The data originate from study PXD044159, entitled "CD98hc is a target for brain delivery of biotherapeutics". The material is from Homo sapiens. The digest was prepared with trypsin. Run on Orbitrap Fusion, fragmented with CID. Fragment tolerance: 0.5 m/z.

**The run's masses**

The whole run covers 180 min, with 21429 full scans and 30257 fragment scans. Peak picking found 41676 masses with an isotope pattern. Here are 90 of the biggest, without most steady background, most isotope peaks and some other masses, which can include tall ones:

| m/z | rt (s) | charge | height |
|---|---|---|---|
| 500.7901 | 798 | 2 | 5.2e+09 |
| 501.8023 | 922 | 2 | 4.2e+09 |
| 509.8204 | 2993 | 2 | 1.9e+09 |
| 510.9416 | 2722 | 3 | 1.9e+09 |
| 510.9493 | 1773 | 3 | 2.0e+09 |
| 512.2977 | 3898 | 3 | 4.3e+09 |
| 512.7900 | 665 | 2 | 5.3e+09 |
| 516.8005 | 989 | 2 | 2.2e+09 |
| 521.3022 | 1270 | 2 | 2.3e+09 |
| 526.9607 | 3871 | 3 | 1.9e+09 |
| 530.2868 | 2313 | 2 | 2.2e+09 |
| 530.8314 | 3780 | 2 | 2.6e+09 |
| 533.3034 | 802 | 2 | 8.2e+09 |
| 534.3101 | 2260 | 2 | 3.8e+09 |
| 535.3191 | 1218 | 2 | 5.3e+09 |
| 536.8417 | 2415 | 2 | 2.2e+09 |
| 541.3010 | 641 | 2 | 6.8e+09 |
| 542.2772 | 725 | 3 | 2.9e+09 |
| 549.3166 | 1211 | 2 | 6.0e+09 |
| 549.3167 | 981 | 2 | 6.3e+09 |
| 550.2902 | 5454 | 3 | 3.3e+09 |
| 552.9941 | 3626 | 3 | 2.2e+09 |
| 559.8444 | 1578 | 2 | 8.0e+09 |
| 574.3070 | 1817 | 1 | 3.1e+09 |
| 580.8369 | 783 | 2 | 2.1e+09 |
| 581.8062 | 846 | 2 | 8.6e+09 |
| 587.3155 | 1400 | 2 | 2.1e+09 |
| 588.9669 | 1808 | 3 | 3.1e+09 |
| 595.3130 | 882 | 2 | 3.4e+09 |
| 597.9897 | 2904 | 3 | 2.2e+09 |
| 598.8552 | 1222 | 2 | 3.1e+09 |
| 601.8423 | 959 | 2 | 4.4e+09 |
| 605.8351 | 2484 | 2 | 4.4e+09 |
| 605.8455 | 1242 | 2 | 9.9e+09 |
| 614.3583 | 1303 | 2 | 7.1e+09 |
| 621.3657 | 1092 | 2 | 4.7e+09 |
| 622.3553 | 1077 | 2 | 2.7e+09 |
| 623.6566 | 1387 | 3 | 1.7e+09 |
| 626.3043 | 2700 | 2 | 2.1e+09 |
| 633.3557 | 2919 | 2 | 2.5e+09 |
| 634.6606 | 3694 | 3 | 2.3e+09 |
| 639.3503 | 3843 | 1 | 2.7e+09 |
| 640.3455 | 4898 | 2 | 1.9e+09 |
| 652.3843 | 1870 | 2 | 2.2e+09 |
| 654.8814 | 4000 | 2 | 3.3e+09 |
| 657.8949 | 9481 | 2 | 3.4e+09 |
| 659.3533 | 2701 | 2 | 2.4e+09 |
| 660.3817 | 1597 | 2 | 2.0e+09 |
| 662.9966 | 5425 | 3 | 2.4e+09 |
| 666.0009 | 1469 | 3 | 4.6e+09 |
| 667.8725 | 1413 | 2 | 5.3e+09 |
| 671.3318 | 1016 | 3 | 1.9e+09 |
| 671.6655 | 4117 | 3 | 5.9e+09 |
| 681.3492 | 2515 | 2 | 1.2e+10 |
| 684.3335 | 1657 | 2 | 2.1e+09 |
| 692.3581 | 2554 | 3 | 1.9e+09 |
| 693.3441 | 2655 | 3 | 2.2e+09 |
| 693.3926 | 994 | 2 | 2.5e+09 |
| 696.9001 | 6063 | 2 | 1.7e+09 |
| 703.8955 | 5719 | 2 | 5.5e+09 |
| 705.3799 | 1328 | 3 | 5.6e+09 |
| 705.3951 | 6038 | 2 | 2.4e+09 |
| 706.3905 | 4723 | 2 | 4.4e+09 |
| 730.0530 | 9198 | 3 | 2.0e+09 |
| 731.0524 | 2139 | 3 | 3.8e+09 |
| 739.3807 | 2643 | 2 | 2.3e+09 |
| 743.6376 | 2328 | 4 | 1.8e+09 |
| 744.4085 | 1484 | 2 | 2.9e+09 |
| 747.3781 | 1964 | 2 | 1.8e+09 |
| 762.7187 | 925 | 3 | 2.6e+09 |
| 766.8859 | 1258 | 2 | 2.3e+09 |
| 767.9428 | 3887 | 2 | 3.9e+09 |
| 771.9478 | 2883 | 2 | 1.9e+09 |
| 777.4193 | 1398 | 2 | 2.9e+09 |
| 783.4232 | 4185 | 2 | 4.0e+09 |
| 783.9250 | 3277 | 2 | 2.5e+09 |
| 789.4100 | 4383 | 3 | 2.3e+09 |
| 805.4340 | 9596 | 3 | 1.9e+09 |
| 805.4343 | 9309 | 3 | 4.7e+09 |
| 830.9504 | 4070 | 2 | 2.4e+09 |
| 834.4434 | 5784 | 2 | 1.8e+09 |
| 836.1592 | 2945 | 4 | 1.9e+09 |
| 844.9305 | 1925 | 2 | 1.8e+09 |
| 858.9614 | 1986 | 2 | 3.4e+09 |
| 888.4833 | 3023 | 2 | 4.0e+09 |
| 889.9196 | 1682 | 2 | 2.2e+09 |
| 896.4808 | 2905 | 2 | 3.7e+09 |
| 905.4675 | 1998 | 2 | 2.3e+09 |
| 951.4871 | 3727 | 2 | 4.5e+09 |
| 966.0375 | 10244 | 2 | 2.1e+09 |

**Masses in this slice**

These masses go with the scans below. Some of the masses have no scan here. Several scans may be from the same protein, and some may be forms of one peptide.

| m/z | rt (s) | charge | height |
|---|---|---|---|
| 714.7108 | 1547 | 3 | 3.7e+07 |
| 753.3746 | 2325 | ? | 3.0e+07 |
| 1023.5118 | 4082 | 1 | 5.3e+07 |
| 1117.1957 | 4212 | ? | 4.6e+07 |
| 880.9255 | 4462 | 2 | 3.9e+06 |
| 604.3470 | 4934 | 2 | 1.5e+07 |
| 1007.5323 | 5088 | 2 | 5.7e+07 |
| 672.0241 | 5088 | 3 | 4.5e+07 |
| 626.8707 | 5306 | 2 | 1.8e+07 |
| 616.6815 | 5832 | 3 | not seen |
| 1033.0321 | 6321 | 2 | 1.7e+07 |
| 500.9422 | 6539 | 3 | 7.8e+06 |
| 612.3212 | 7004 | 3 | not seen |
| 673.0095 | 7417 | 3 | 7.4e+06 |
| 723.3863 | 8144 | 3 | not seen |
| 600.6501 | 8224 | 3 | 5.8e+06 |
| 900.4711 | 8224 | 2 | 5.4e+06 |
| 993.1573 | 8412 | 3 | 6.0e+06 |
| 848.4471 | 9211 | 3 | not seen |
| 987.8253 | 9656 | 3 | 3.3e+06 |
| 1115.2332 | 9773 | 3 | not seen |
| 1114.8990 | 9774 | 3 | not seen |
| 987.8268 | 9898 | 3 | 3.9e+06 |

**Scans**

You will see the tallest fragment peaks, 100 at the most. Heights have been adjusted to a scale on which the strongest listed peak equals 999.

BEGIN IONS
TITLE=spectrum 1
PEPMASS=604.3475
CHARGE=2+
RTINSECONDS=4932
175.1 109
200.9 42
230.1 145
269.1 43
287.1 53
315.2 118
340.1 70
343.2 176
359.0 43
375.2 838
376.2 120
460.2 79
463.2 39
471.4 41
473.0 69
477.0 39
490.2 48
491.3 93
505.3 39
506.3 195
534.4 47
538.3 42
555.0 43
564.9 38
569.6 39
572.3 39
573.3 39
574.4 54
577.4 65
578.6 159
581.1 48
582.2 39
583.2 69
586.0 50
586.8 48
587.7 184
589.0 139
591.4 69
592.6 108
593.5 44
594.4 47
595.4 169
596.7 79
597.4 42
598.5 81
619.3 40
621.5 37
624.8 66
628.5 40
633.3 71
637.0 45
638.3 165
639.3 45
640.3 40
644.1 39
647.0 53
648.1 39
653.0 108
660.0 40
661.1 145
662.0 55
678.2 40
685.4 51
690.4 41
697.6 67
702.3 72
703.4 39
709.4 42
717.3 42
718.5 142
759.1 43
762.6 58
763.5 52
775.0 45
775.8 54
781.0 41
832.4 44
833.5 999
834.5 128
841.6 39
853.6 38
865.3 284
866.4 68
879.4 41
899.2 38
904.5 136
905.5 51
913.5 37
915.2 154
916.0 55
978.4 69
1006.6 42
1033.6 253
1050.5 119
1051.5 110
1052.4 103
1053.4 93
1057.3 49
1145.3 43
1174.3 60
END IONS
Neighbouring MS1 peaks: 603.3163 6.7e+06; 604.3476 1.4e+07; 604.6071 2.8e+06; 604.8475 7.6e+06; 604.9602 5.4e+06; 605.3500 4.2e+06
Suggested sequence: (tmt)-IYVIDAER
Match confidence: 0.95
Other contenders: nothing close
From: DENN domain-containing protein 3 (DENND3, A2RUS2)
Peak annotations:
mz,ion
175.1,y1+ +R
375.2,y3+ +AE
490.2,y4+ +D
702.3,y6+ +VI
865.3,y7+ +Y
343.2,b1+ +(tmt)-I
506.3,b2+ +Y
718.5,b4+ +VI
833.5,b5+ +D
904.5,b6+ +A
1033.6,b7+ +E
287.1,y2-NH3+
685.4,y6-NH3+
315.2,a1+
577.4,a3+
690.4,a4+
595.4,precursor-H2O++
376.2,y3+ isotope
703.4,y6+ isotope
834.5,b5+ isotope
866.4,y7+ isotope
905.5,b6+ isotope

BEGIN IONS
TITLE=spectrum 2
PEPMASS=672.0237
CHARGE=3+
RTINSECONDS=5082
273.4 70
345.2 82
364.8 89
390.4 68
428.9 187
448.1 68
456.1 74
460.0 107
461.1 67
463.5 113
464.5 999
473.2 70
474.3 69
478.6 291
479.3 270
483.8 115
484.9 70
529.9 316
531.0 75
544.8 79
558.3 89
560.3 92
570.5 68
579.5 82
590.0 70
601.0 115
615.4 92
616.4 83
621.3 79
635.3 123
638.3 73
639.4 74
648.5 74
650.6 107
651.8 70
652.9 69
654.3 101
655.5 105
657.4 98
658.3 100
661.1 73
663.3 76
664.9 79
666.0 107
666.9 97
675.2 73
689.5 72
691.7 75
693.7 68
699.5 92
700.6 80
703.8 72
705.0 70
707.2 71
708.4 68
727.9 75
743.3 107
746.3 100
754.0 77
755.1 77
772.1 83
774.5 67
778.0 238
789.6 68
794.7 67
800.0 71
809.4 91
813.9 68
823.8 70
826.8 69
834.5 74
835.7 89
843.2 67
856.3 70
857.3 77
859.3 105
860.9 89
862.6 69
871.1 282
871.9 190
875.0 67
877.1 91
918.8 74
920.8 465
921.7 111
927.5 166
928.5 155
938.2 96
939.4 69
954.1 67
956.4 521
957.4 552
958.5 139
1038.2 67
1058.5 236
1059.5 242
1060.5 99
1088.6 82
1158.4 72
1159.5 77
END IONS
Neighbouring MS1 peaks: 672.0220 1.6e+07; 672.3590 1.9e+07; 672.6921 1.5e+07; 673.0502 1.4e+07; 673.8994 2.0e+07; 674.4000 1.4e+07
Suggested sequence: (tmt)-QEQIQAMPLADSQAVR
Match confidence: 0.99
Other contenders: nothing close
From: Plectin (PLEC, Q15149)
Peak annotations:
mz,ion
345.2,y3+ +AVR
473.2,y4+ +Q
560.3,y5+ +S
675.2,y6+ +D
746.3,y7+ +A
859.3,y8+ +L
956.4,y9+ +P
478.6,y9++
1158.4,y11+ +AM
615.4,b3+ +(tmt)-QEQ
856.3,b5+ +IQ
927.5,b6+ +A
464.5,b6++
1058.5,b7+ +M
529.9,b7++
835.7,b13++
871.1,b14++ +A
920.8,b15++ +V
658.3,y6-NH3+
666.0,precursor-H2O+++

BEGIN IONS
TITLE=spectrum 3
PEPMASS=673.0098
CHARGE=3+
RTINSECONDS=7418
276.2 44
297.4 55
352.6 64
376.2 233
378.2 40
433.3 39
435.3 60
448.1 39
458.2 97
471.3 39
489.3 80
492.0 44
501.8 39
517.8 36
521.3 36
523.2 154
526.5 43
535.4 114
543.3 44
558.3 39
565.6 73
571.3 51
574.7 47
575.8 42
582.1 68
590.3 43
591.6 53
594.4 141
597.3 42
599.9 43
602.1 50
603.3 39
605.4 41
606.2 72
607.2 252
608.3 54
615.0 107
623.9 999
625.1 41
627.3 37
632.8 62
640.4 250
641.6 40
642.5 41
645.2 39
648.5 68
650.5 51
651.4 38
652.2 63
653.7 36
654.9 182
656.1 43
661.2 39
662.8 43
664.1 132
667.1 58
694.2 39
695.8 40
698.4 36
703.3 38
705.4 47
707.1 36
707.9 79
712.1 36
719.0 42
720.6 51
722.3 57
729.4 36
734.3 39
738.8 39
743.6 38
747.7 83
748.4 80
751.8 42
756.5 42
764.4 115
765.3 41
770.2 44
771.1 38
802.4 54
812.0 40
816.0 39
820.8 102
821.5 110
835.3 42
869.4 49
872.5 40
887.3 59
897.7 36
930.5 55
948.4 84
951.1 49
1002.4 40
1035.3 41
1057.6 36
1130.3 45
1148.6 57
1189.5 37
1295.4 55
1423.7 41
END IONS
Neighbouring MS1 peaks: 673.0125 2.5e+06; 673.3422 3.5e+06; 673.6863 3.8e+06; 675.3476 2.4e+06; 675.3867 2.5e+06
Suggested sequence: DPYTEQTISLFQAM(ox)K(tmt)
Match confidence: 0.99
Other contenders: nothing close
From: Plectin (PLEC, Q15149)
Peak annotations:
mz,ion
376.2,y1+ +K(tmt)
523.2,y2+ +M(ox)
594.4,y3+ +A
722.3,y4+ +Q
869.4,y5+ +F
535.4,y7++ +SL
606.2,b5+
734.3,b6+ +Q
835.3,b7+ +T
948.4,b8+ +I
1148.6,b10+ +SL
1423.7,b12+ +FQ
747.7,b13++ +A
705.4,y4-NH3+
821.5,y12++ or b14++

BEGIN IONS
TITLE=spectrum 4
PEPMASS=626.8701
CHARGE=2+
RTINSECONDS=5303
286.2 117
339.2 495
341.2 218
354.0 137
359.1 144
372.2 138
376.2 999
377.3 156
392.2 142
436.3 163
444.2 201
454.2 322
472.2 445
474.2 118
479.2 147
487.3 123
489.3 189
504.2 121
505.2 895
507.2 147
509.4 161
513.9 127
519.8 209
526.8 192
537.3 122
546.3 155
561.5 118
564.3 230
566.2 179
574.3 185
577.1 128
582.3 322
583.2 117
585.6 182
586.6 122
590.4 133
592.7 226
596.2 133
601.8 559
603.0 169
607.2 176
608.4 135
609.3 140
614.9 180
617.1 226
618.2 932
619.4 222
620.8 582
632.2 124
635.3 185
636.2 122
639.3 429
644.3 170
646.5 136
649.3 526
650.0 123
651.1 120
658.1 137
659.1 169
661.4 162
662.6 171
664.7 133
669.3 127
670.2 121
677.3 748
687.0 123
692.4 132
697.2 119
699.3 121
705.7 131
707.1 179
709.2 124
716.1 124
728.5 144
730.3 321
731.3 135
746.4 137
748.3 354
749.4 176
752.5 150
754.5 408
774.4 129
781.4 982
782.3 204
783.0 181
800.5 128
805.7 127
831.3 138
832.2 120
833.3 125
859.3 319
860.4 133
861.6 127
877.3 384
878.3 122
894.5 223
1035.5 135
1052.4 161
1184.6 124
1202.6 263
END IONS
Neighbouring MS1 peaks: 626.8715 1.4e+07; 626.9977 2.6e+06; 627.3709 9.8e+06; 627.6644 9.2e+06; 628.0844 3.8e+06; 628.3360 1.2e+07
Suggested sequence: SLSAIYLEK(tmt)
Match confidence: 0.99
Other contenders: nothing close
From: Plectin (PLEC, Q15149)
Peak annotations:
mz,ion
376.2,y1+ +K(tmt)
505.2,y2+ +E
781.4,y4+ +YL
894.5,y5+ +I
359.1,b4+
472.2,b5+ +I
635.3,b6+ +Y
748.3,b7+ +L
877.3,b8+ +E
1035.5,y7-NH3+
454.2,b5-H2O+
730.3,b7-H2O+
377.3,y1+ isotope
731.3,b7-H2O+ isotope
749.4,b7+ isotope
782.3,y4+ isotope
878.3,b8+ isotope

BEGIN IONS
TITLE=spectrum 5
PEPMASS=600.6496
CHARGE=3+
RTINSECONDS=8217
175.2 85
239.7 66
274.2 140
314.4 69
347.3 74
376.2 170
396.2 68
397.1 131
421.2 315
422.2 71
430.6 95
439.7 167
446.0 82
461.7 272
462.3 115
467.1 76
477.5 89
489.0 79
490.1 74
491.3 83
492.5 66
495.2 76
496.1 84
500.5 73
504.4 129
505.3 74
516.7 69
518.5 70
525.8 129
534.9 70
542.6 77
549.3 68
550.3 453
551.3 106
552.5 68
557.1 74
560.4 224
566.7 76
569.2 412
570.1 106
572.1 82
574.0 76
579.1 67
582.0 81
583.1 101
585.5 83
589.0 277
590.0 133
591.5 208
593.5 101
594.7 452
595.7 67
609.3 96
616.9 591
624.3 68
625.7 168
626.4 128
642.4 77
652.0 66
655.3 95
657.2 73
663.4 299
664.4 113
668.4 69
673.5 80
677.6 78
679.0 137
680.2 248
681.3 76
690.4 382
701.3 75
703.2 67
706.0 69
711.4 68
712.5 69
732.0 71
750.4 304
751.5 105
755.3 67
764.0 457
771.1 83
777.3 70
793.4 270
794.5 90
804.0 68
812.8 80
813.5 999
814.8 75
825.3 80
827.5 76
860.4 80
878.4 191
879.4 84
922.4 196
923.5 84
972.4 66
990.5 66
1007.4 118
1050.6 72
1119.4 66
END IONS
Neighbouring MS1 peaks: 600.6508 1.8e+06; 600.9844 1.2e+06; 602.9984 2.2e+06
Suggested sequence: (tmt)-DTYALEQSLEFVR
Match confidence: 0.99
Other contenders: nothing close
From: Metabotropic glutamate receptor 3 (GRM3, Q14832)
Peak annotations:
mz,ion
175.2,y1+ +R
274.2,y2+ +V
421.2,y3+ +F
550.3,y4+ +E
663.4,y5+ +L
750.4,y6+ +S
878.4,y7+ +Q
439.7,y7++
1007.4,y8+ +E
504.4,y8++
609.3,b3+ +(tmt)-DTY
680.2,b4+ +A
793.4,b5+ +L
922.4,b6+ +E
461.7,b6++
1050.6,b7+ +Q
525.8,b7++
569.2,b8++ +S
625.7,b9++ +L
690.4,b10++ +E
764.0,b11++ +F
813.5,b12++ +V
860.4,y7-H2O+
990.5,y8-NH3+
560.4,b8-H2O++
616.9,b9-H2O++
594.7,precursor-H2O+++
422.2,y3+ isotope
551.3,y4+ isotope
664.4,y5+ isotope
751.5,y6+ isotope
794.5,b5+ isotope
879.4,y7+ isotope
923.5,b6+ isotope

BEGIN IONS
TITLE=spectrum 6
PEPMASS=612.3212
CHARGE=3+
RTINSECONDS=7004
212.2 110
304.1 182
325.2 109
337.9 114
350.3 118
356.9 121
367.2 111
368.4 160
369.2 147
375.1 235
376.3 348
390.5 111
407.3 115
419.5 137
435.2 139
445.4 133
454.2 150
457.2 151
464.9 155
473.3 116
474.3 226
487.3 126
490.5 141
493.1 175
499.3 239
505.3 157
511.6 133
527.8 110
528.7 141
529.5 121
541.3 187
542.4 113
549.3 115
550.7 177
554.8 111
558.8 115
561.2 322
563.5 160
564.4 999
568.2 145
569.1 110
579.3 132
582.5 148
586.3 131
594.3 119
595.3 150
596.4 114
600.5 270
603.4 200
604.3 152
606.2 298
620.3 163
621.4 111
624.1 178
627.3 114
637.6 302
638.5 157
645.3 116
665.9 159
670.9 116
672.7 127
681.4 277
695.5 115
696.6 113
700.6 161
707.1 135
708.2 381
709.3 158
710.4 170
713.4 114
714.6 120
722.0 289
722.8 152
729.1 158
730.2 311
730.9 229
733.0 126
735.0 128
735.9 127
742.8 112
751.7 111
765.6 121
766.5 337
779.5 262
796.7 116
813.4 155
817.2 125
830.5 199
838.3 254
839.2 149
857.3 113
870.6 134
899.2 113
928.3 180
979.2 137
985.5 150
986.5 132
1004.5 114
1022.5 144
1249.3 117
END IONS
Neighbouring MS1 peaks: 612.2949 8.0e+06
Suggested sequence: (tmt)-NLENLDQAFSVAER
Match confidence: 0.99
Other contenders: nothing close
From: Plectin (PLEC, Q15149)
Peak annotations:
mz,ion
304.1,y2+ +ER
375.1,y3+ +A
474.3,y4+ +V
561.2,y5+ +S
708.2,y6+ +F
454.2,y8++ +QA
1022.5,y9+ +D
511.6,y9++
457.2,b2+ +(tmt)-NL
586.3,b3+ +E
813.4,b5+ +NL
928.3,b6+ +D
528.7,b7++ +Q
564.4,b8++ +A
637.6,b9++ +F
766.5,b12++ +SVA
568.2,y10++ or b3-H2O+
709.3,y6+ isotope

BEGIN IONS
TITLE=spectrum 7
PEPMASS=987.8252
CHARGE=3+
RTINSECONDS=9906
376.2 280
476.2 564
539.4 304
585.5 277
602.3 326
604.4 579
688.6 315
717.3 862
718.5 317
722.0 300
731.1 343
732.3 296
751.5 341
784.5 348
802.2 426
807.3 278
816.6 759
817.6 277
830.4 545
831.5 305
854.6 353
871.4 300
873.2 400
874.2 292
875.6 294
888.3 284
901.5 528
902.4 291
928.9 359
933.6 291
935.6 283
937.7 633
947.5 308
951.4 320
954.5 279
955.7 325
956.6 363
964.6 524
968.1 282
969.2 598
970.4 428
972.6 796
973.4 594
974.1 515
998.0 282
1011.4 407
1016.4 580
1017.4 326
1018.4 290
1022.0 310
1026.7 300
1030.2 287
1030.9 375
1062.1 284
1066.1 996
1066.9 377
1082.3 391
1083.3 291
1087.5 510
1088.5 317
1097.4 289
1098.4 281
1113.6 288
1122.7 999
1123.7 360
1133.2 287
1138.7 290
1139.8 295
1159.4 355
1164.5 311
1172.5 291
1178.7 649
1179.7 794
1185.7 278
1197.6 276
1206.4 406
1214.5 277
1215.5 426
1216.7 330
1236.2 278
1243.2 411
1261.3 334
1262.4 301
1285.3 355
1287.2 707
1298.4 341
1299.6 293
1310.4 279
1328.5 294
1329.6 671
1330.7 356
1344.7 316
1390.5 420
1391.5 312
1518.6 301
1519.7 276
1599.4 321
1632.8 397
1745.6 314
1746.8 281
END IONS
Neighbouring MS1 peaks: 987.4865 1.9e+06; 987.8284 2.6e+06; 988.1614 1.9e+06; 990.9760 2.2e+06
Suggested sequence: (tmt)-LQMEAGLC(cam)EEQ(deam)LNQADALLQSDVR
Match confidence: 0.50
Other contenders: (tmt)-LQMEAGLC(cam)EEQLNQADALLQSDVR via the M+1 peak 0.25; (tmt)-LQMEAGLC(cam)EEQLN(deam)QADALLQSDVR 0.15
From: Plectin (PLEC, Q15149)
Peak annotations (first sequence):
mz,ion
476.2,y4+
604.4,y5+ +Q
717.3,y6+ +L
830.4,y7+ +L
901.5,y8+ +A
1016.4,y9+ +D
1087.5,y10+ +A
1215.5,y11+ +Q
1329.6,y12+ +N
722.0,y13++ +L
1310.4,y23++
602.3,b3+ +(tmt)-LQM
731.1,b4+ +E
802.2,b5+ +A
1390.5,b10+
1632.8,b12+ +Q(deam)L
1030.9,b16++
1179.7,b19++ +ALL
1287.2,b21++ +QS
1344.7,b22++ +D
1197.6,y11-H2O+
954.5,b7-H2O+
718.5,y6+ isotope
831.5,y7+ isotope
902.4,y8+ isotope
1017.4,y9+ isotope
1088.5,y10+ isotope
1216.7,y11+ isotope
1330.7,y12+ isotope
1391.5,b10+ isotope

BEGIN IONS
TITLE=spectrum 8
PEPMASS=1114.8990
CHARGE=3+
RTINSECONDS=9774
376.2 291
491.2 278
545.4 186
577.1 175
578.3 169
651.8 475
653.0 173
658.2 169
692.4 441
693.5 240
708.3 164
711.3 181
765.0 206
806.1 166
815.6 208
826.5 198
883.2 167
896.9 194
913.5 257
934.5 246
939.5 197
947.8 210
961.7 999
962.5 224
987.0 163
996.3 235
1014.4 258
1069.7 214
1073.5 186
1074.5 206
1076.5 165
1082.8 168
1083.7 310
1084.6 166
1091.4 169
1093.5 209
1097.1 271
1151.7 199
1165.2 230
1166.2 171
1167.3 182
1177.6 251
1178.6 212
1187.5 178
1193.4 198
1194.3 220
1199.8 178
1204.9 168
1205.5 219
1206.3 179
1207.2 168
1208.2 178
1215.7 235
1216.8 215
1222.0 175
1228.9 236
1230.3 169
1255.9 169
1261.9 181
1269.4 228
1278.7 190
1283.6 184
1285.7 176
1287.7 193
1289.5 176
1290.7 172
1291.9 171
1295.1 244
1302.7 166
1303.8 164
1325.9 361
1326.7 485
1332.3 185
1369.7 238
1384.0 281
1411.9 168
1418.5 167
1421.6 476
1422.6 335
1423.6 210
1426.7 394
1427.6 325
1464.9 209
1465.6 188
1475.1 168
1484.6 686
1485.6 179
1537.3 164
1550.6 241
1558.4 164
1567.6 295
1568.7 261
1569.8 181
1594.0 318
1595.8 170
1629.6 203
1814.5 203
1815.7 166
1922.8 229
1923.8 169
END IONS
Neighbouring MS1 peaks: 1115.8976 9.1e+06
Suggested sequence: (tmt)-AIYDIERPDLITYEPFYTSGYDDK(tmt)
Match confidence: 0.99
Other contenders: nothing close
From: Actin-binding LIM protein 1 (ABLIM1, O14639)
Peak annotations:
mz,ion
376.2,y1+ +K(tmt)
491.2,y2+ +D
826.5,y5+ +GYD
913.5,y6+ +S
1014.4,y7+ +T
1177.6,y8+ +Y
1421.6,y10+ +PF
711.3,y10++
1550.6,y11+ +E
1814.5,y13+ +TY
1205.5,y18++
1269.4,y19++ +E
1325.9,y20++ +I
1384.0,y21++ +D
1465.6,y22++ +Y
577.1,b3+ +(tmt)-AIY
692.4,b4+ +D
934.5,b6+ +IE
1187.5,b8+ +RP
1302.7,b9+ +D
651.8,b9++
708.3,b10++ +L
765.0,b11++ +I
815.6,b12++ +T
896.9,b13++ +Y
961.7,b14++ +E
1083.7,b16++ +PF
1165.2,b17++ +Y
1215.7,b18++ +T
1287.7,b20++ +SG
1426.7,b22++ +YD
1484.6,b23++ +D
996.3,y7-H2O+
1073.5,b7-NH3+
1278.7,b20-H2O++
693.5,b4+ isotope
1178.6,y8+ isotope
1303.8,b9+ isotope
1422.6,y10+ isotope

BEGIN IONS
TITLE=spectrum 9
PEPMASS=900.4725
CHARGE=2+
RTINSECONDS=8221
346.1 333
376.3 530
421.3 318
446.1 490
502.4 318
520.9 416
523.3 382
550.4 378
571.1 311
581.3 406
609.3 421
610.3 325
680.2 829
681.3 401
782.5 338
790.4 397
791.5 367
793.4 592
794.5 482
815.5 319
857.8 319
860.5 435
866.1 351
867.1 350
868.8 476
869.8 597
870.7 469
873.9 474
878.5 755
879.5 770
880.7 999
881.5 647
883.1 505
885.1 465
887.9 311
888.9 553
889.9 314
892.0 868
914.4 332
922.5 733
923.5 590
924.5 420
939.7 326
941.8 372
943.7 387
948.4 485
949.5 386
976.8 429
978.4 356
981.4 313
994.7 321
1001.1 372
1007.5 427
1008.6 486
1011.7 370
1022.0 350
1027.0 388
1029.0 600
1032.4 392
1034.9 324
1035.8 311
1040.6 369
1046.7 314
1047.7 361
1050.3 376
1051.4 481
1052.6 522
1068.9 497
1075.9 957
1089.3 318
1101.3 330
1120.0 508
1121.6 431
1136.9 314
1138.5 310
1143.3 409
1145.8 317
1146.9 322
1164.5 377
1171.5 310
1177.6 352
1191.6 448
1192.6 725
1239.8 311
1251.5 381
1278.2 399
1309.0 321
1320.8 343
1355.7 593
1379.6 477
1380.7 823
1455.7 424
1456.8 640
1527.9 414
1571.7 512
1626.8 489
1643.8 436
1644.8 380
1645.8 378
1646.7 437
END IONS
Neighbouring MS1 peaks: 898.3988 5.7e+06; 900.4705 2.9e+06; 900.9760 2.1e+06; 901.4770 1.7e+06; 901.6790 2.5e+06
Same neutral mass as scan 5, at another charge and at about the same time. Recurring here: scan 5's b3+, b5+, b6+, y3+, y4+, y7+ and y8+.
Suggested sequence: (tmt)-DTYALEQSLEFVR
Match confidence: 0.99
Other contenders: nothing close
From: Metabotropic glutamate receptor 3 (GRM3, Q14832)
Peak annotations:
mz,ion
421.3,y3+ +FVR
550.4,y4+ +E
878.5,y7+ +QSL
1007.5,y8+ +E
1191.6,y10+ +AL
1455.7,y12+ +TY
609.3,b3+ +(tmt)-DTY
793.4,b5+ +AL
922.5,b6+ +E
1379.6,b10+
581.3,a3+

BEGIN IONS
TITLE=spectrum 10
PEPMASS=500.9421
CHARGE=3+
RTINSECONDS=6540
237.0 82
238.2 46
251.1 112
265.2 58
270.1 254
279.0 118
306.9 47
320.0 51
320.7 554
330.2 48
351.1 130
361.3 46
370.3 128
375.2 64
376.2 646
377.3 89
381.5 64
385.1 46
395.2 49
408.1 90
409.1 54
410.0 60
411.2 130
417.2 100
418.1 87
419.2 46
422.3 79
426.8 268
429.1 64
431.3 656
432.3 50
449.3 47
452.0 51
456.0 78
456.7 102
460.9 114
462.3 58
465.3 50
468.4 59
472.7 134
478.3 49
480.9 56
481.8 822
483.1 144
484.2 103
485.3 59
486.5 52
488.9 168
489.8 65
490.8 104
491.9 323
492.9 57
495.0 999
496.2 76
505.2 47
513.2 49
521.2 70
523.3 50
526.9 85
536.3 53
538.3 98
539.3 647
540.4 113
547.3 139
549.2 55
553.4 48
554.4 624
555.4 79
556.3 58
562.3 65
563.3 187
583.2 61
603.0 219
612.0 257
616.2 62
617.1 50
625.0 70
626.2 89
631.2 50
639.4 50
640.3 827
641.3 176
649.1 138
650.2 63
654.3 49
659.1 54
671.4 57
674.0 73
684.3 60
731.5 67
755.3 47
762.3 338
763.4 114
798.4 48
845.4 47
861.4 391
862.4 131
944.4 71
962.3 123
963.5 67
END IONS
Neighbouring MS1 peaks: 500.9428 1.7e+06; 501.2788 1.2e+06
Suggested sequence: DYELQLVTYK(tmt)
Match confidence: 0.99
Other contenders: nothing close
From: Plectin (PLEC, Q15149)
Peak annotations:
mz,ion
376.2,y1+ +K(tmt)
539.3,y2+ +Y
270.1,y2++
640.3,y3+ +T
320.7,y3++
370.3,y4++ +V
426.8,y5++ +L
490.8,y6++ +Q
547.3,y7++ +L
612.0,y8++ +E
279.0,b2+ +DY
408.1,b3+ +E
521.2,b4+ +L
649.1,b5+ +Q
762.3,b6+ +L
861.4,b7+ +V
431.3,b7++
962.3,b8+ +T
481.8,b8++
563.3,b9++ +Y
538.3,y7-H2O++
631.2,b5-H2O+
472.7,b8-H2O++
554.4,b9-H2O++
251.1,a2+
495.0,precursor-H2O+++
377.3,y1+ isotope
540.4,y2+ isotope
641.3,y3+ isotope
650.2,b5+ isotope
763.4,b6+ isotope
862.4,b7+ isotope

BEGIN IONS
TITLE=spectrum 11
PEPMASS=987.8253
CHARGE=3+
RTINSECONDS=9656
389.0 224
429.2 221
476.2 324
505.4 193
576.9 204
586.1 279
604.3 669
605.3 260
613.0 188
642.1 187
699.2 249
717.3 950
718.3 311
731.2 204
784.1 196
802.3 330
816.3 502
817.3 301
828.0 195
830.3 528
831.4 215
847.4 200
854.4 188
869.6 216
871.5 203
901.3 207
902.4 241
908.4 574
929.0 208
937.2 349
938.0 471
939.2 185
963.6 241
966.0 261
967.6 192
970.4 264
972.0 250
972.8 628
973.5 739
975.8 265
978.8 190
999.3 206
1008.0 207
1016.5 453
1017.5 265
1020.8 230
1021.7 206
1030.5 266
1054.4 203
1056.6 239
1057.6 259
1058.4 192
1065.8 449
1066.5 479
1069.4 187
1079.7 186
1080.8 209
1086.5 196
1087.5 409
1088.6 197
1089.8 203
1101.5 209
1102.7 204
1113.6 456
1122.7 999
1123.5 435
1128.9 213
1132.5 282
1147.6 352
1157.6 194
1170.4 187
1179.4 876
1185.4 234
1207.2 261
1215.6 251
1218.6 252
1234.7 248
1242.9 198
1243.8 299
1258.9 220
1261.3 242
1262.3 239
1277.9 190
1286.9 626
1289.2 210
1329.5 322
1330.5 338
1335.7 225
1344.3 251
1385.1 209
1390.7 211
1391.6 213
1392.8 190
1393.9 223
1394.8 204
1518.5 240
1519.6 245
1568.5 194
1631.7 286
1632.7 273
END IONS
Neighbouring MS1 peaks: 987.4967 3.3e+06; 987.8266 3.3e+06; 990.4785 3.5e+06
Suggested sequence: (tmt)-LQMEAGLC(cam)EEQLNQADALLQSDVR via the M+1 peak
Match confidence: 0.80
Other contenders: nothing close
From: Plectin (PLEC, Q15149), if the peptide is right
Peak annotations:
mz,ion
389.0,y3+ +DVR
476.2,y4+ +S
604.3,y5+ +Q
717.3,y6+ +L
830.3,y7+ +L
901.3,y8+ +A
1016.5,y9+ +D
1087.5,y10+ +A
1215.6,y11+ +Q
1329.5,y12+ +N
731.2,b4+
802.3,b5+ +A
1132.5,b8+ +GLC(cam)
1390.7,b10+ +EE
1518.5,b11+ +Q
1631.7,b12+ +L
816.3,b12++
937.2,b14++ +NQ
972.8,b15++ +A
1030.5,b16++ +D
1065.8,b17++ +A
1122.7,b18++ +L
1179.4,b19++ +L
1286.9,b21++ +QS
1344.3,b22++ +D
1393.9,b23++ +V
1113.6,b18-H2O++
605.3,y5+ isotope
718.3,y6+ isotope
831.4,y7+ isotope
1017.5,y9+ isotope
1088.6,y10+ isotope
1330.5,y12+ isotope
1391.6,b10+ isotope
1519.6,b11+ isotope
1632.7,b12+ isotope

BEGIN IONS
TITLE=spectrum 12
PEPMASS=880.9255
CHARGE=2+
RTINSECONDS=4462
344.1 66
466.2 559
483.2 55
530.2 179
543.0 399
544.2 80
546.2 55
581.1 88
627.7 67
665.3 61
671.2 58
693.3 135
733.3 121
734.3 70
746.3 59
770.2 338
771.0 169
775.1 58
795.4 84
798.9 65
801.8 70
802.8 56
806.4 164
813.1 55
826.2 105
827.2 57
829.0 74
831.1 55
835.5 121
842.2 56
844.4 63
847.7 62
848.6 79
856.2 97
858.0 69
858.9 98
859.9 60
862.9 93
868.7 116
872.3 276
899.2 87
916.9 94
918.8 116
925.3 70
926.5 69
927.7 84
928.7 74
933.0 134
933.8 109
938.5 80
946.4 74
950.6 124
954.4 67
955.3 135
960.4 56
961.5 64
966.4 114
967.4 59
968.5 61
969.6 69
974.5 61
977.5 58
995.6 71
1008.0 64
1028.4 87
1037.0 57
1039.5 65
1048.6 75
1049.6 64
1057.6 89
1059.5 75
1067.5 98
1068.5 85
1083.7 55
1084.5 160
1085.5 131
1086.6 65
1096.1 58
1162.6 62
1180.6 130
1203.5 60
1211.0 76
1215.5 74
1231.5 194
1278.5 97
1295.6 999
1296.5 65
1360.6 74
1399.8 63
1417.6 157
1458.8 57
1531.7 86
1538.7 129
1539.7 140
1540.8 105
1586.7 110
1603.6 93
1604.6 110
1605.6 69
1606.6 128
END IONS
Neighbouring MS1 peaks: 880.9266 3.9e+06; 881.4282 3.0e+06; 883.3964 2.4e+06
Suggested sequence: (tmt)-NGEYLC(cam)TLDYQR
Match confidence: 0.99
Other contenders: nothing close
From: Actin-binding LIM protein 1 (ABLIM1, O14639)
Peak annotations:
mz,ion
466.2,y3+ +YQR
581.1,y4+ +D
795.4,y6+ +TL
955.3,y7+ +C(cam)
1068.5,y8+ +L
1231.5,y9+ +Y
1360.6,y10+ +E
1417.6,y11+ +G
344.1,b1+ +(tmt)-N
530.2,b3+ +GE
693.3,b4+ +Y
806.4,b5+ +L
966.4,b6+ +C(cam)
1067.5,b7+ +T
1180.6,b8+ +L
1295.6,b9+ +D
1458.8,b10+ +Y
1586.7,b11+ +Q
1162.6,b8-H2O+
1278.5,b9-NH3+
665.3,a4+
1039.5,a7+
967.4,b6+ isotope
1296.5,b9+ isotope

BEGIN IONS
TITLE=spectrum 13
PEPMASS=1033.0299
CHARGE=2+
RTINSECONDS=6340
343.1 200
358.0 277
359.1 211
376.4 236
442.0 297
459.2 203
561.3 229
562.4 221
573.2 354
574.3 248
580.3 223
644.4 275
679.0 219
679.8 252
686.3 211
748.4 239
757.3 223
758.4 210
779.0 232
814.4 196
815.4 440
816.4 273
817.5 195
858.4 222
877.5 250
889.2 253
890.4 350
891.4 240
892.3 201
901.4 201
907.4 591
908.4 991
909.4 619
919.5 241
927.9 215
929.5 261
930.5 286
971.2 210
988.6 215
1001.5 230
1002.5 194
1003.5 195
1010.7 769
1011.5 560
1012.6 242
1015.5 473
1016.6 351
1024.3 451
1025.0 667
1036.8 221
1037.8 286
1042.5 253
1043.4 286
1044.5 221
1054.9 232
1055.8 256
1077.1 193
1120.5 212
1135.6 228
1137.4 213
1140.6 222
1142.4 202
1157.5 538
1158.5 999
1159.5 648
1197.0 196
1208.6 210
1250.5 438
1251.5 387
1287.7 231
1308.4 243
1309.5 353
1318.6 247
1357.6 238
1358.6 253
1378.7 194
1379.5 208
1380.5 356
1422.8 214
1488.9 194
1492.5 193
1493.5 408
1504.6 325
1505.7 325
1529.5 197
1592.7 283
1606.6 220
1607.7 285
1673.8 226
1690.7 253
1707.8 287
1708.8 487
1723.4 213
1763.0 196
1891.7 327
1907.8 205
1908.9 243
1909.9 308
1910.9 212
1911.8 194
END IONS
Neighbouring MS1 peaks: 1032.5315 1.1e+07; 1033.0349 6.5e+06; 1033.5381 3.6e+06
Relative to scan 6, the neutral mass is about 230.10 Da heavier. Shared peaks include that scan's y5+. Shifted by that mass: that scan's b5+ to 1043.4 (b7+ here), b6+ to 1158.5 (b8+ here).
Suggested sequence: (tmt)-QTNLEN(deam)LDQAFSVAER
Match confidence: 0.70
Other contenders: (tmt)-QTNLENLDQ(deam)AFSVAER 0.15
Localization is not certain.
From: Plectin (PLEC, Q15149)
Peak annotations (first sequence):
mz,ion
561.3,y5+
907.4,y8+ +QAF
1135.6,y10+ +LD
1250.5,y11+ +N(deam)
1379.5,y12+ +E
1606.6,y14+ +NL
1707.8,y15+ +T
459.2,b2+ +(tmt)-QT
573.2,b3+ +N
686.3,b4+ +L
815.4,b5+ +E
930.5,b6+ +N(deam)
1043.4,b7+ +L
1158.5,b8+ +D
1357.6,b10+ +QA
1504.6,b11+ +F
890.4,y8-NH3+
1673.8,b13-NH3+
1015.5,a7+
1690.7,b13+ or y15-NH3+
1024.3,precursor-H2O++
816.4,b5+ isotope
891.4,y8-NH3+ isotope
1044.5,b7+ isotope
1159.5,b8+ isotope
1251.5,y11+ isotope
1358.6,b10+ isotope
1505.7,b11+ isotope

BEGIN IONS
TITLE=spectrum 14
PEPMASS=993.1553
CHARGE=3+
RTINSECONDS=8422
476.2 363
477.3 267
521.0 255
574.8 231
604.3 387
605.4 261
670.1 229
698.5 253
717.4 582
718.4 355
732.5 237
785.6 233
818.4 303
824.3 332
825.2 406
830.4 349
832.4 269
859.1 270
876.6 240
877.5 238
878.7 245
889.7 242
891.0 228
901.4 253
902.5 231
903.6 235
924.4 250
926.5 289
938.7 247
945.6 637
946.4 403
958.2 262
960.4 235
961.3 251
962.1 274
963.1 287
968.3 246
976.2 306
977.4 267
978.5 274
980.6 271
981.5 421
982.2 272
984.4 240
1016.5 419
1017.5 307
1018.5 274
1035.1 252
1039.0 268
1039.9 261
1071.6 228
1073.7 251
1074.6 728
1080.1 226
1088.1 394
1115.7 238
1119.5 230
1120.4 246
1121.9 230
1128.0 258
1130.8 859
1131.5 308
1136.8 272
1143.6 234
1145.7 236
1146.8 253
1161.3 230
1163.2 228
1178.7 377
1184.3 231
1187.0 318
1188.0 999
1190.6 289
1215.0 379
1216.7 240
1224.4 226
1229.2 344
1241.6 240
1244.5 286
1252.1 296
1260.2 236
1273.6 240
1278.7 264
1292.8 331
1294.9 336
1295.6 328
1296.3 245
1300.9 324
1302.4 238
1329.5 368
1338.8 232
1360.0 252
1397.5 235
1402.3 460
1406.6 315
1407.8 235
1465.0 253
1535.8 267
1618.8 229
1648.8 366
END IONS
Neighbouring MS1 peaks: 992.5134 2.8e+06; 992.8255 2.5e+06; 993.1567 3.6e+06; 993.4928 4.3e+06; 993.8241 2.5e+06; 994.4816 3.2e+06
Suggested sequence: (tmt)-LQM(ox)EAGLC(cam)EEQ(deam)LNQADALLQSDVR
Match confidence: 0.50
Other contenders: (tmt)-LQ(deam)M(ox)EAGLC(cam)EEQLNQADALLQSDVR 0.30
Localization is not certain.
From: Plectin (PLEC, Q15149), if the peptide is right
Peak annotations (first sequence):
mz,ion
476.2,y4+
604.3,y5+ +Q
717.4,y6+ +L
830.4,y7+ +L
901.4,y8+ +A
1016.5,y9+ +D
818.4,b5+
1406.6,b10+
1535.8,b11+ +Q(deam)
1648.8,b12+ +L
825.2,b12++
981.5,b15++ +NQA
1039.0,b16++ +D
1074.6,b17++ +A
1130.8,b18++ +L
1188.0,b19++ +L
1252.1,b20++ +Q
1294.9,b21++ +S
1402.3,b23++ +DV
1178.7,b19-H2O++
718.4,y6+ isotope
1017.5,y9+ isotope

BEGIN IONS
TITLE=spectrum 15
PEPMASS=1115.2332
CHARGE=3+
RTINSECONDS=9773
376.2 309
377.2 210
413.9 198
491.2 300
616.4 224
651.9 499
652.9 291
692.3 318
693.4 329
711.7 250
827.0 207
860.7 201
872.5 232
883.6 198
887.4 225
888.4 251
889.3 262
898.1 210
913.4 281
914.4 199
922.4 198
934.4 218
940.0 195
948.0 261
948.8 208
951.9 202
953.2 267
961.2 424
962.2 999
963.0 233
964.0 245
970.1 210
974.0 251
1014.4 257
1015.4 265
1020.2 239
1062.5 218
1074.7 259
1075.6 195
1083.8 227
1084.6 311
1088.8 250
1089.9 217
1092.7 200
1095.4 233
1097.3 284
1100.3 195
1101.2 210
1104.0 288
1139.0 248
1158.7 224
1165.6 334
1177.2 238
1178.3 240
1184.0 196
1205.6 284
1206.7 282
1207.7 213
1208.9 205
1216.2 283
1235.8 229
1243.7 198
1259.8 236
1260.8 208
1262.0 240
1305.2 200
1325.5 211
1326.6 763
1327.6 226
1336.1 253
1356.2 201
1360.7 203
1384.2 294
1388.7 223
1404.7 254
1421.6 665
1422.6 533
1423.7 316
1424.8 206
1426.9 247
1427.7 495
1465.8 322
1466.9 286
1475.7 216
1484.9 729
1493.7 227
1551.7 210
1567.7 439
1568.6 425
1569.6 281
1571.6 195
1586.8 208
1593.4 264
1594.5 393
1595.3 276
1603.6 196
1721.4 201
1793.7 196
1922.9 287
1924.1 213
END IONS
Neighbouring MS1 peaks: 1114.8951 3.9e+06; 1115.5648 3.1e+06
Suggested sequence: unassigned

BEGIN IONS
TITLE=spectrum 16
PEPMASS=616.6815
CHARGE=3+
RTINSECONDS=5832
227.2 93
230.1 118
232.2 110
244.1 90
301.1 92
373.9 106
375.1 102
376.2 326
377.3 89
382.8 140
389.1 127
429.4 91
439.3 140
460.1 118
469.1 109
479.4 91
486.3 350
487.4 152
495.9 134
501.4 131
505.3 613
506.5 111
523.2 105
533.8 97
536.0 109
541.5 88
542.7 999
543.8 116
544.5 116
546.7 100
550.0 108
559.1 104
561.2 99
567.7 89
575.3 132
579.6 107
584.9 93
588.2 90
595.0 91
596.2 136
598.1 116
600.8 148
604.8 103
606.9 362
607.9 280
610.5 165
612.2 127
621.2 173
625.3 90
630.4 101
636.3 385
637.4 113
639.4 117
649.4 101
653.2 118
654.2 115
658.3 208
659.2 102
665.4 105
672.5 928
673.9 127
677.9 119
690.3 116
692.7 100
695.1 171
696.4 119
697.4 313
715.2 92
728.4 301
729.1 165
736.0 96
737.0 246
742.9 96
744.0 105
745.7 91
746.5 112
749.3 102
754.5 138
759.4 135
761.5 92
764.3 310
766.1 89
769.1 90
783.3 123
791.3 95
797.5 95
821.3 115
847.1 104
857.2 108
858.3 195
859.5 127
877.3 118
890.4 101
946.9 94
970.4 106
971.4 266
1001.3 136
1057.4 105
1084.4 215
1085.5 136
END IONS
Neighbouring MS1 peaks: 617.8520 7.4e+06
Suggested sequence: (tmt)-EAASNGVLIQMEK(tmt)
Match confidence: 0.99
Other contenders: nothing close
From: Cerebellin-1 (CBLN1, P23435)
Peak annotations:
mz,ion
376.2,y1+ +K(tmt)
505.3,y2+ +E
636.3,y3+ +M
764.3,y4+ +Q
495.9,y6++ +LI
588.2,b4+
858.3,b7+ +NGV
971.4,b8+ +L
486.3,b8++
542.7,b9++ +I
606.9,b10++ +Q
672.5,b11++ +M
377.3,y1+ isotope
637.4,y3+ isotope

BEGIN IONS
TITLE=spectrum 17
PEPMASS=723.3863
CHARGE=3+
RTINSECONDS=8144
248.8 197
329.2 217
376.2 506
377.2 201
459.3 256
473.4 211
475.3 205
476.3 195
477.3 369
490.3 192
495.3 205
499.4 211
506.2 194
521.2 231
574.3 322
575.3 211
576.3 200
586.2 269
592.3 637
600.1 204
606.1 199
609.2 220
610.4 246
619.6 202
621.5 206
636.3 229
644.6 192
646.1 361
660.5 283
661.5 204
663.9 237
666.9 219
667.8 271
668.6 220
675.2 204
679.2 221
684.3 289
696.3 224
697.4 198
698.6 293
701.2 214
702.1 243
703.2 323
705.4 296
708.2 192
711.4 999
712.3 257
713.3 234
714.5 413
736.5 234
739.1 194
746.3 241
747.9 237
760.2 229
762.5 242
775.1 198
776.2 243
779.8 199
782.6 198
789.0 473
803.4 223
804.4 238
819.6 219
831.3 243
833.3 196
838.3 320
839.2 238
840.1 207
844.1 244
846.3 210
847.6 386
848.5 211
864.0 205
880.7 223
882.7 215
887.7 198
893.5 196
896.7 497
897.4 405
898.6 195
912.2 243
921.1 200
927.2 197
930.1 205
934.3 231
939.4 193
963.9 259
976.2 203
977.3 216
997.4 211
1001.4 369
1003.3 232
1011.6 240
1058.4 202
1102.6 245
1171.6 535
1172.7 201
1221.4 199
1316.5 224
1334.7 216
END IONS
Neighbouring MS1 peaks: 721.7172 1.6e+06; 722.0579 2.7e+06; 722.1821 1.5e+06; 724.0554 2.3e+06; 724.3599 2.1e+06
Suggested sequence: TLLQGSGC(cam)LAGIYLEDTK(tmt)
Match confidence: 0.99
Other contenders: nothing close
From: Plectin (PLEC, Q15149)
Peak annotations:
mz,ion
376.2,y1+ +K(tmt)
477.3,y2+ +T
592.3,y3+ +D
997.4,y6+ +YLE
499.4,y6++
921.1,y15++
1001.4,b10+
1058.4,b11+ +G
1171.6,b12+ +I
586.2,b12++
1334.7,b13+ +Y
789.0,b15++ +LE
846.3,b16++ +D
896.7,b17++ +T
459.3,y2-H2O+
574.3,y3-H2O+
1172.7,b12+ isotope

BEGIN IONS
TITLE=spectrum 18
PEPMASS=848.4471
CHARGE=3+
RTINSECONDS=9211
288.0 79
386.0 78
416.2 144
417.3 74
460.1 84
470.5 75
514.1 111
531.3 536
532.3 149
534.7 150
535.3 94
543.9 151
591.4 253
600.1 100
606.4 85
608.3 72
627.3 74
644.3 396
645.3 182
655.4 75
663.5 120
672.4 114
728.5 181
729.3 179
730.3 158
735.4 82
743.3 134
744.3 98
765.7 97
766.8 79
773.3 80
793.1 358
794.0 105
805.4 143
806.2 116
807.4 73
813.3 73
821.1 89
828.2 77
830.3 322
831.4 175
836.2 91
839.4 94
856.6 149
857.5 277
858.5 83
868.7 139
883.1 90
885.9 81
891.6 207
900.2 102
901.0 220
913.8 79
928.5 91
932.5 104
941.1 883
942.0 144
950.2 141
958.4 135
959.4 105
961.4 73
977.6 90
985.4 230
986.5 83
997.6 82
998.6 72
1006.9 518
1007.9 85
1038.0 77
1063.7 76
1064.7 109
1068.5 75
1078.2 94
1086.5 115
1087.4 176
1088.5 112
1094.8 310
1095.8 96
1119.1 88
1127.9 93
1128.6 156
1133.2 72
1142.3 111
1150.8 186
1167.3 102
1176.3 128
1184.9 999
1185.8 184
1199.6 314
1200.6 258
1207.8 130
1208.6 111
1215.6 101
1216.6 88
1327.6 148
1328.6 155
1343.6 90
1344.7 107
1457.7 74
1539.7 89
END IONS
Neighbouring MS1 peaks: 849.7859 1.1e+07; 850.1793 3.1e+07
Suggested sequence: (tmt)-EQELQQTLQQEQSVLDQLR via the M+1 peak
Match confidence: 0.50
Other contenders: (tmt)-EQELQQTLQ(deam)QEQSVLDQLR 0.20; (tmt)-EQELQQTLQQEQ(deam)SVLDQLR 0.15
From: Plectin (PLEC, Q15149)
Peak annotations (first sequence):
mz,ion
288.0,y2+ +LR
416.2,y3+ +Q
531.3,y4+ +D
644.3,y5+ +L
743.3,y6+ +V
830.3,y7+ +S
958.4,y8+ +Q
1087.4,y9+ +E
1215.6,y10+ +Q
608.3,y10++
1343.6,y11+ +Q
672.4,y11++
985.4,b6+
1086.5,b7+ +T
1199.6,b8+ +L
1327.6,b9+ +Q
728.5,b10++ +Q
793.1,b11++ +E
950.2,b14++ +QSV
1006.9,b15++ +L
1184.9,b18++ +DQL
627.3,y5-NH3+
839.4,b5-H2O+
1068.5,b7-H2O+
655.4,b9-H2O++
891.6,b13-H2O++
941.1,b14-H2O++
997.6,b15-H2O++
1119.1,b17-H2O++
532.3,y4+ isotope
645.3,y5+ isotope
831.4,y7+ isotope
959.4,y8+ isotope
986.5,b6+ isotope
1088.5,y9+ isotope
1200.6,b8+ isotope
1216.6,y10+ isotope
1328.6,b9+ isotope

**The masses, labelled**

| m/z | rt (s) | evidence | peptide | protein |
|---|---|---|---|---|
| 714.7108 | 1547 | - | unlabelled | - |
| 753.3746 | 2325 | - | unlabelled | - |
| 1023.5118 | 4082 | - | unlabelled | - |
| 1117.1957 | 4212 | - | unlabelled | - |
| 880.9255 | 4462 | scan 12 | (tmt)-NGEYLC(cam)TLDYQR | ABLIM1 |
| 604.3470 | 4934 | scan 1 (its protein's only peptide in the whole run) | (tmt)-IYVIDAER | DENND3 (rests on one peptide) |
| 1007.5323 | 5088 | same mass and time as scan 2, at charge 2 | (tmt)-QEQIQAMPLADSQAVR | PLEC |
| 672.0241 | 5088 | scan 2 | (tmt)-QEQIQAMPLADSQAVR | PLEC |
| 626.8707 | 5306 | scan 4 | SLSAIYLEK(tmt) | PLEC |
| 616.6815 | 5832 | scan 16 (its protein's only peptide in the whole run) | (tmt)-EAASNGVLIQMEK(tmt) | CBLN1 (rests on one peptide) |
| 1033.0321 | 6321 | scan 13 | (tmt)-QTNLEN(deam)LDQAFSVAER (site uncertain) | PLEC |
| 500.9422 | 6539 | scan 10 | DYELQLVTYK(tmt) | PLEC |
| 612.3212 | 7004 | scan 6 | (tmt)-NLENLDQAFSVAER | PLEC |
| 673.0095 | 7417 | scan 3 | DPYTEQTISLFQAM(ox)K(tmt) | PLEC |
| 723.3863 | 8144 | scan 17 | TLLQGSGC(cam)LAGIYLEDTK(tmt) | PLEC |
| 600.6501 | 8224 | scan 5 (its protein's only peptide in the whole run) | (tmt)-DTYALEQSLEFVR | GRM3 (rests on one peptide) |
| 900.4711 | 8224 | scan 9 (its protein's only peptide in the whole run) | (tmt)-DTYALEQSLEFVR | GRM3 (rests on one peptide) |
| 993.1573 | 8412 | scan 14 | (tmt)-LQM(ox)EAGLC(cam)EEQ(deam)LNQADALLQSDVR (only a guess) | PLEC, if the peptide is right |
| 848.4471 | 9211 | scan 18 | (tmt)-EQELQQTLQQEQSVLDQLR via the M+1 peak (modification uncertain) | PLEC |
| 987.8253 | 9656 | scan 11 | (tmt)-LQMEAGLC(cam)EEQLNQADALLQSDVR via the M+1 peak (uncertain) | PLEC, if the peptide is right |
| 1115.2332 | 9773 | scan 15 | unlabelled | - |
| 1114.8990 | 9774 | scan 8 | (tmt)-AIYDIERPDLITYEPFYTSGYDDK(tmt) | ABLIM1 |
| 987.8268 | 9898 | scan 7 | (tmt)-LQMEAGLC(cam)EEQ(deam)LNQADALLQSDVR (modification uncertain) | PLEC |

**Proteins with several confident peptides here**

- Scans 2, 3, 4, 6, 7, 10, 13, 17 and 18: 9 peptides of Plectin (PLEC, Q15149). These scans cover residues 350-365, 538-561, 1216-1224, 1367-1382, 1418-1427, 2199-2217, 3486-3503 and 3910-3924 of its 4684 residues. Scans 11 and 14 may belong here too.
- Scans 8 and 12: 2 peptides of Actin-binding LIM protein 1 (ABLIM1, O14639). These scans cover residues 141-152 and 394-417 of its 778 residues.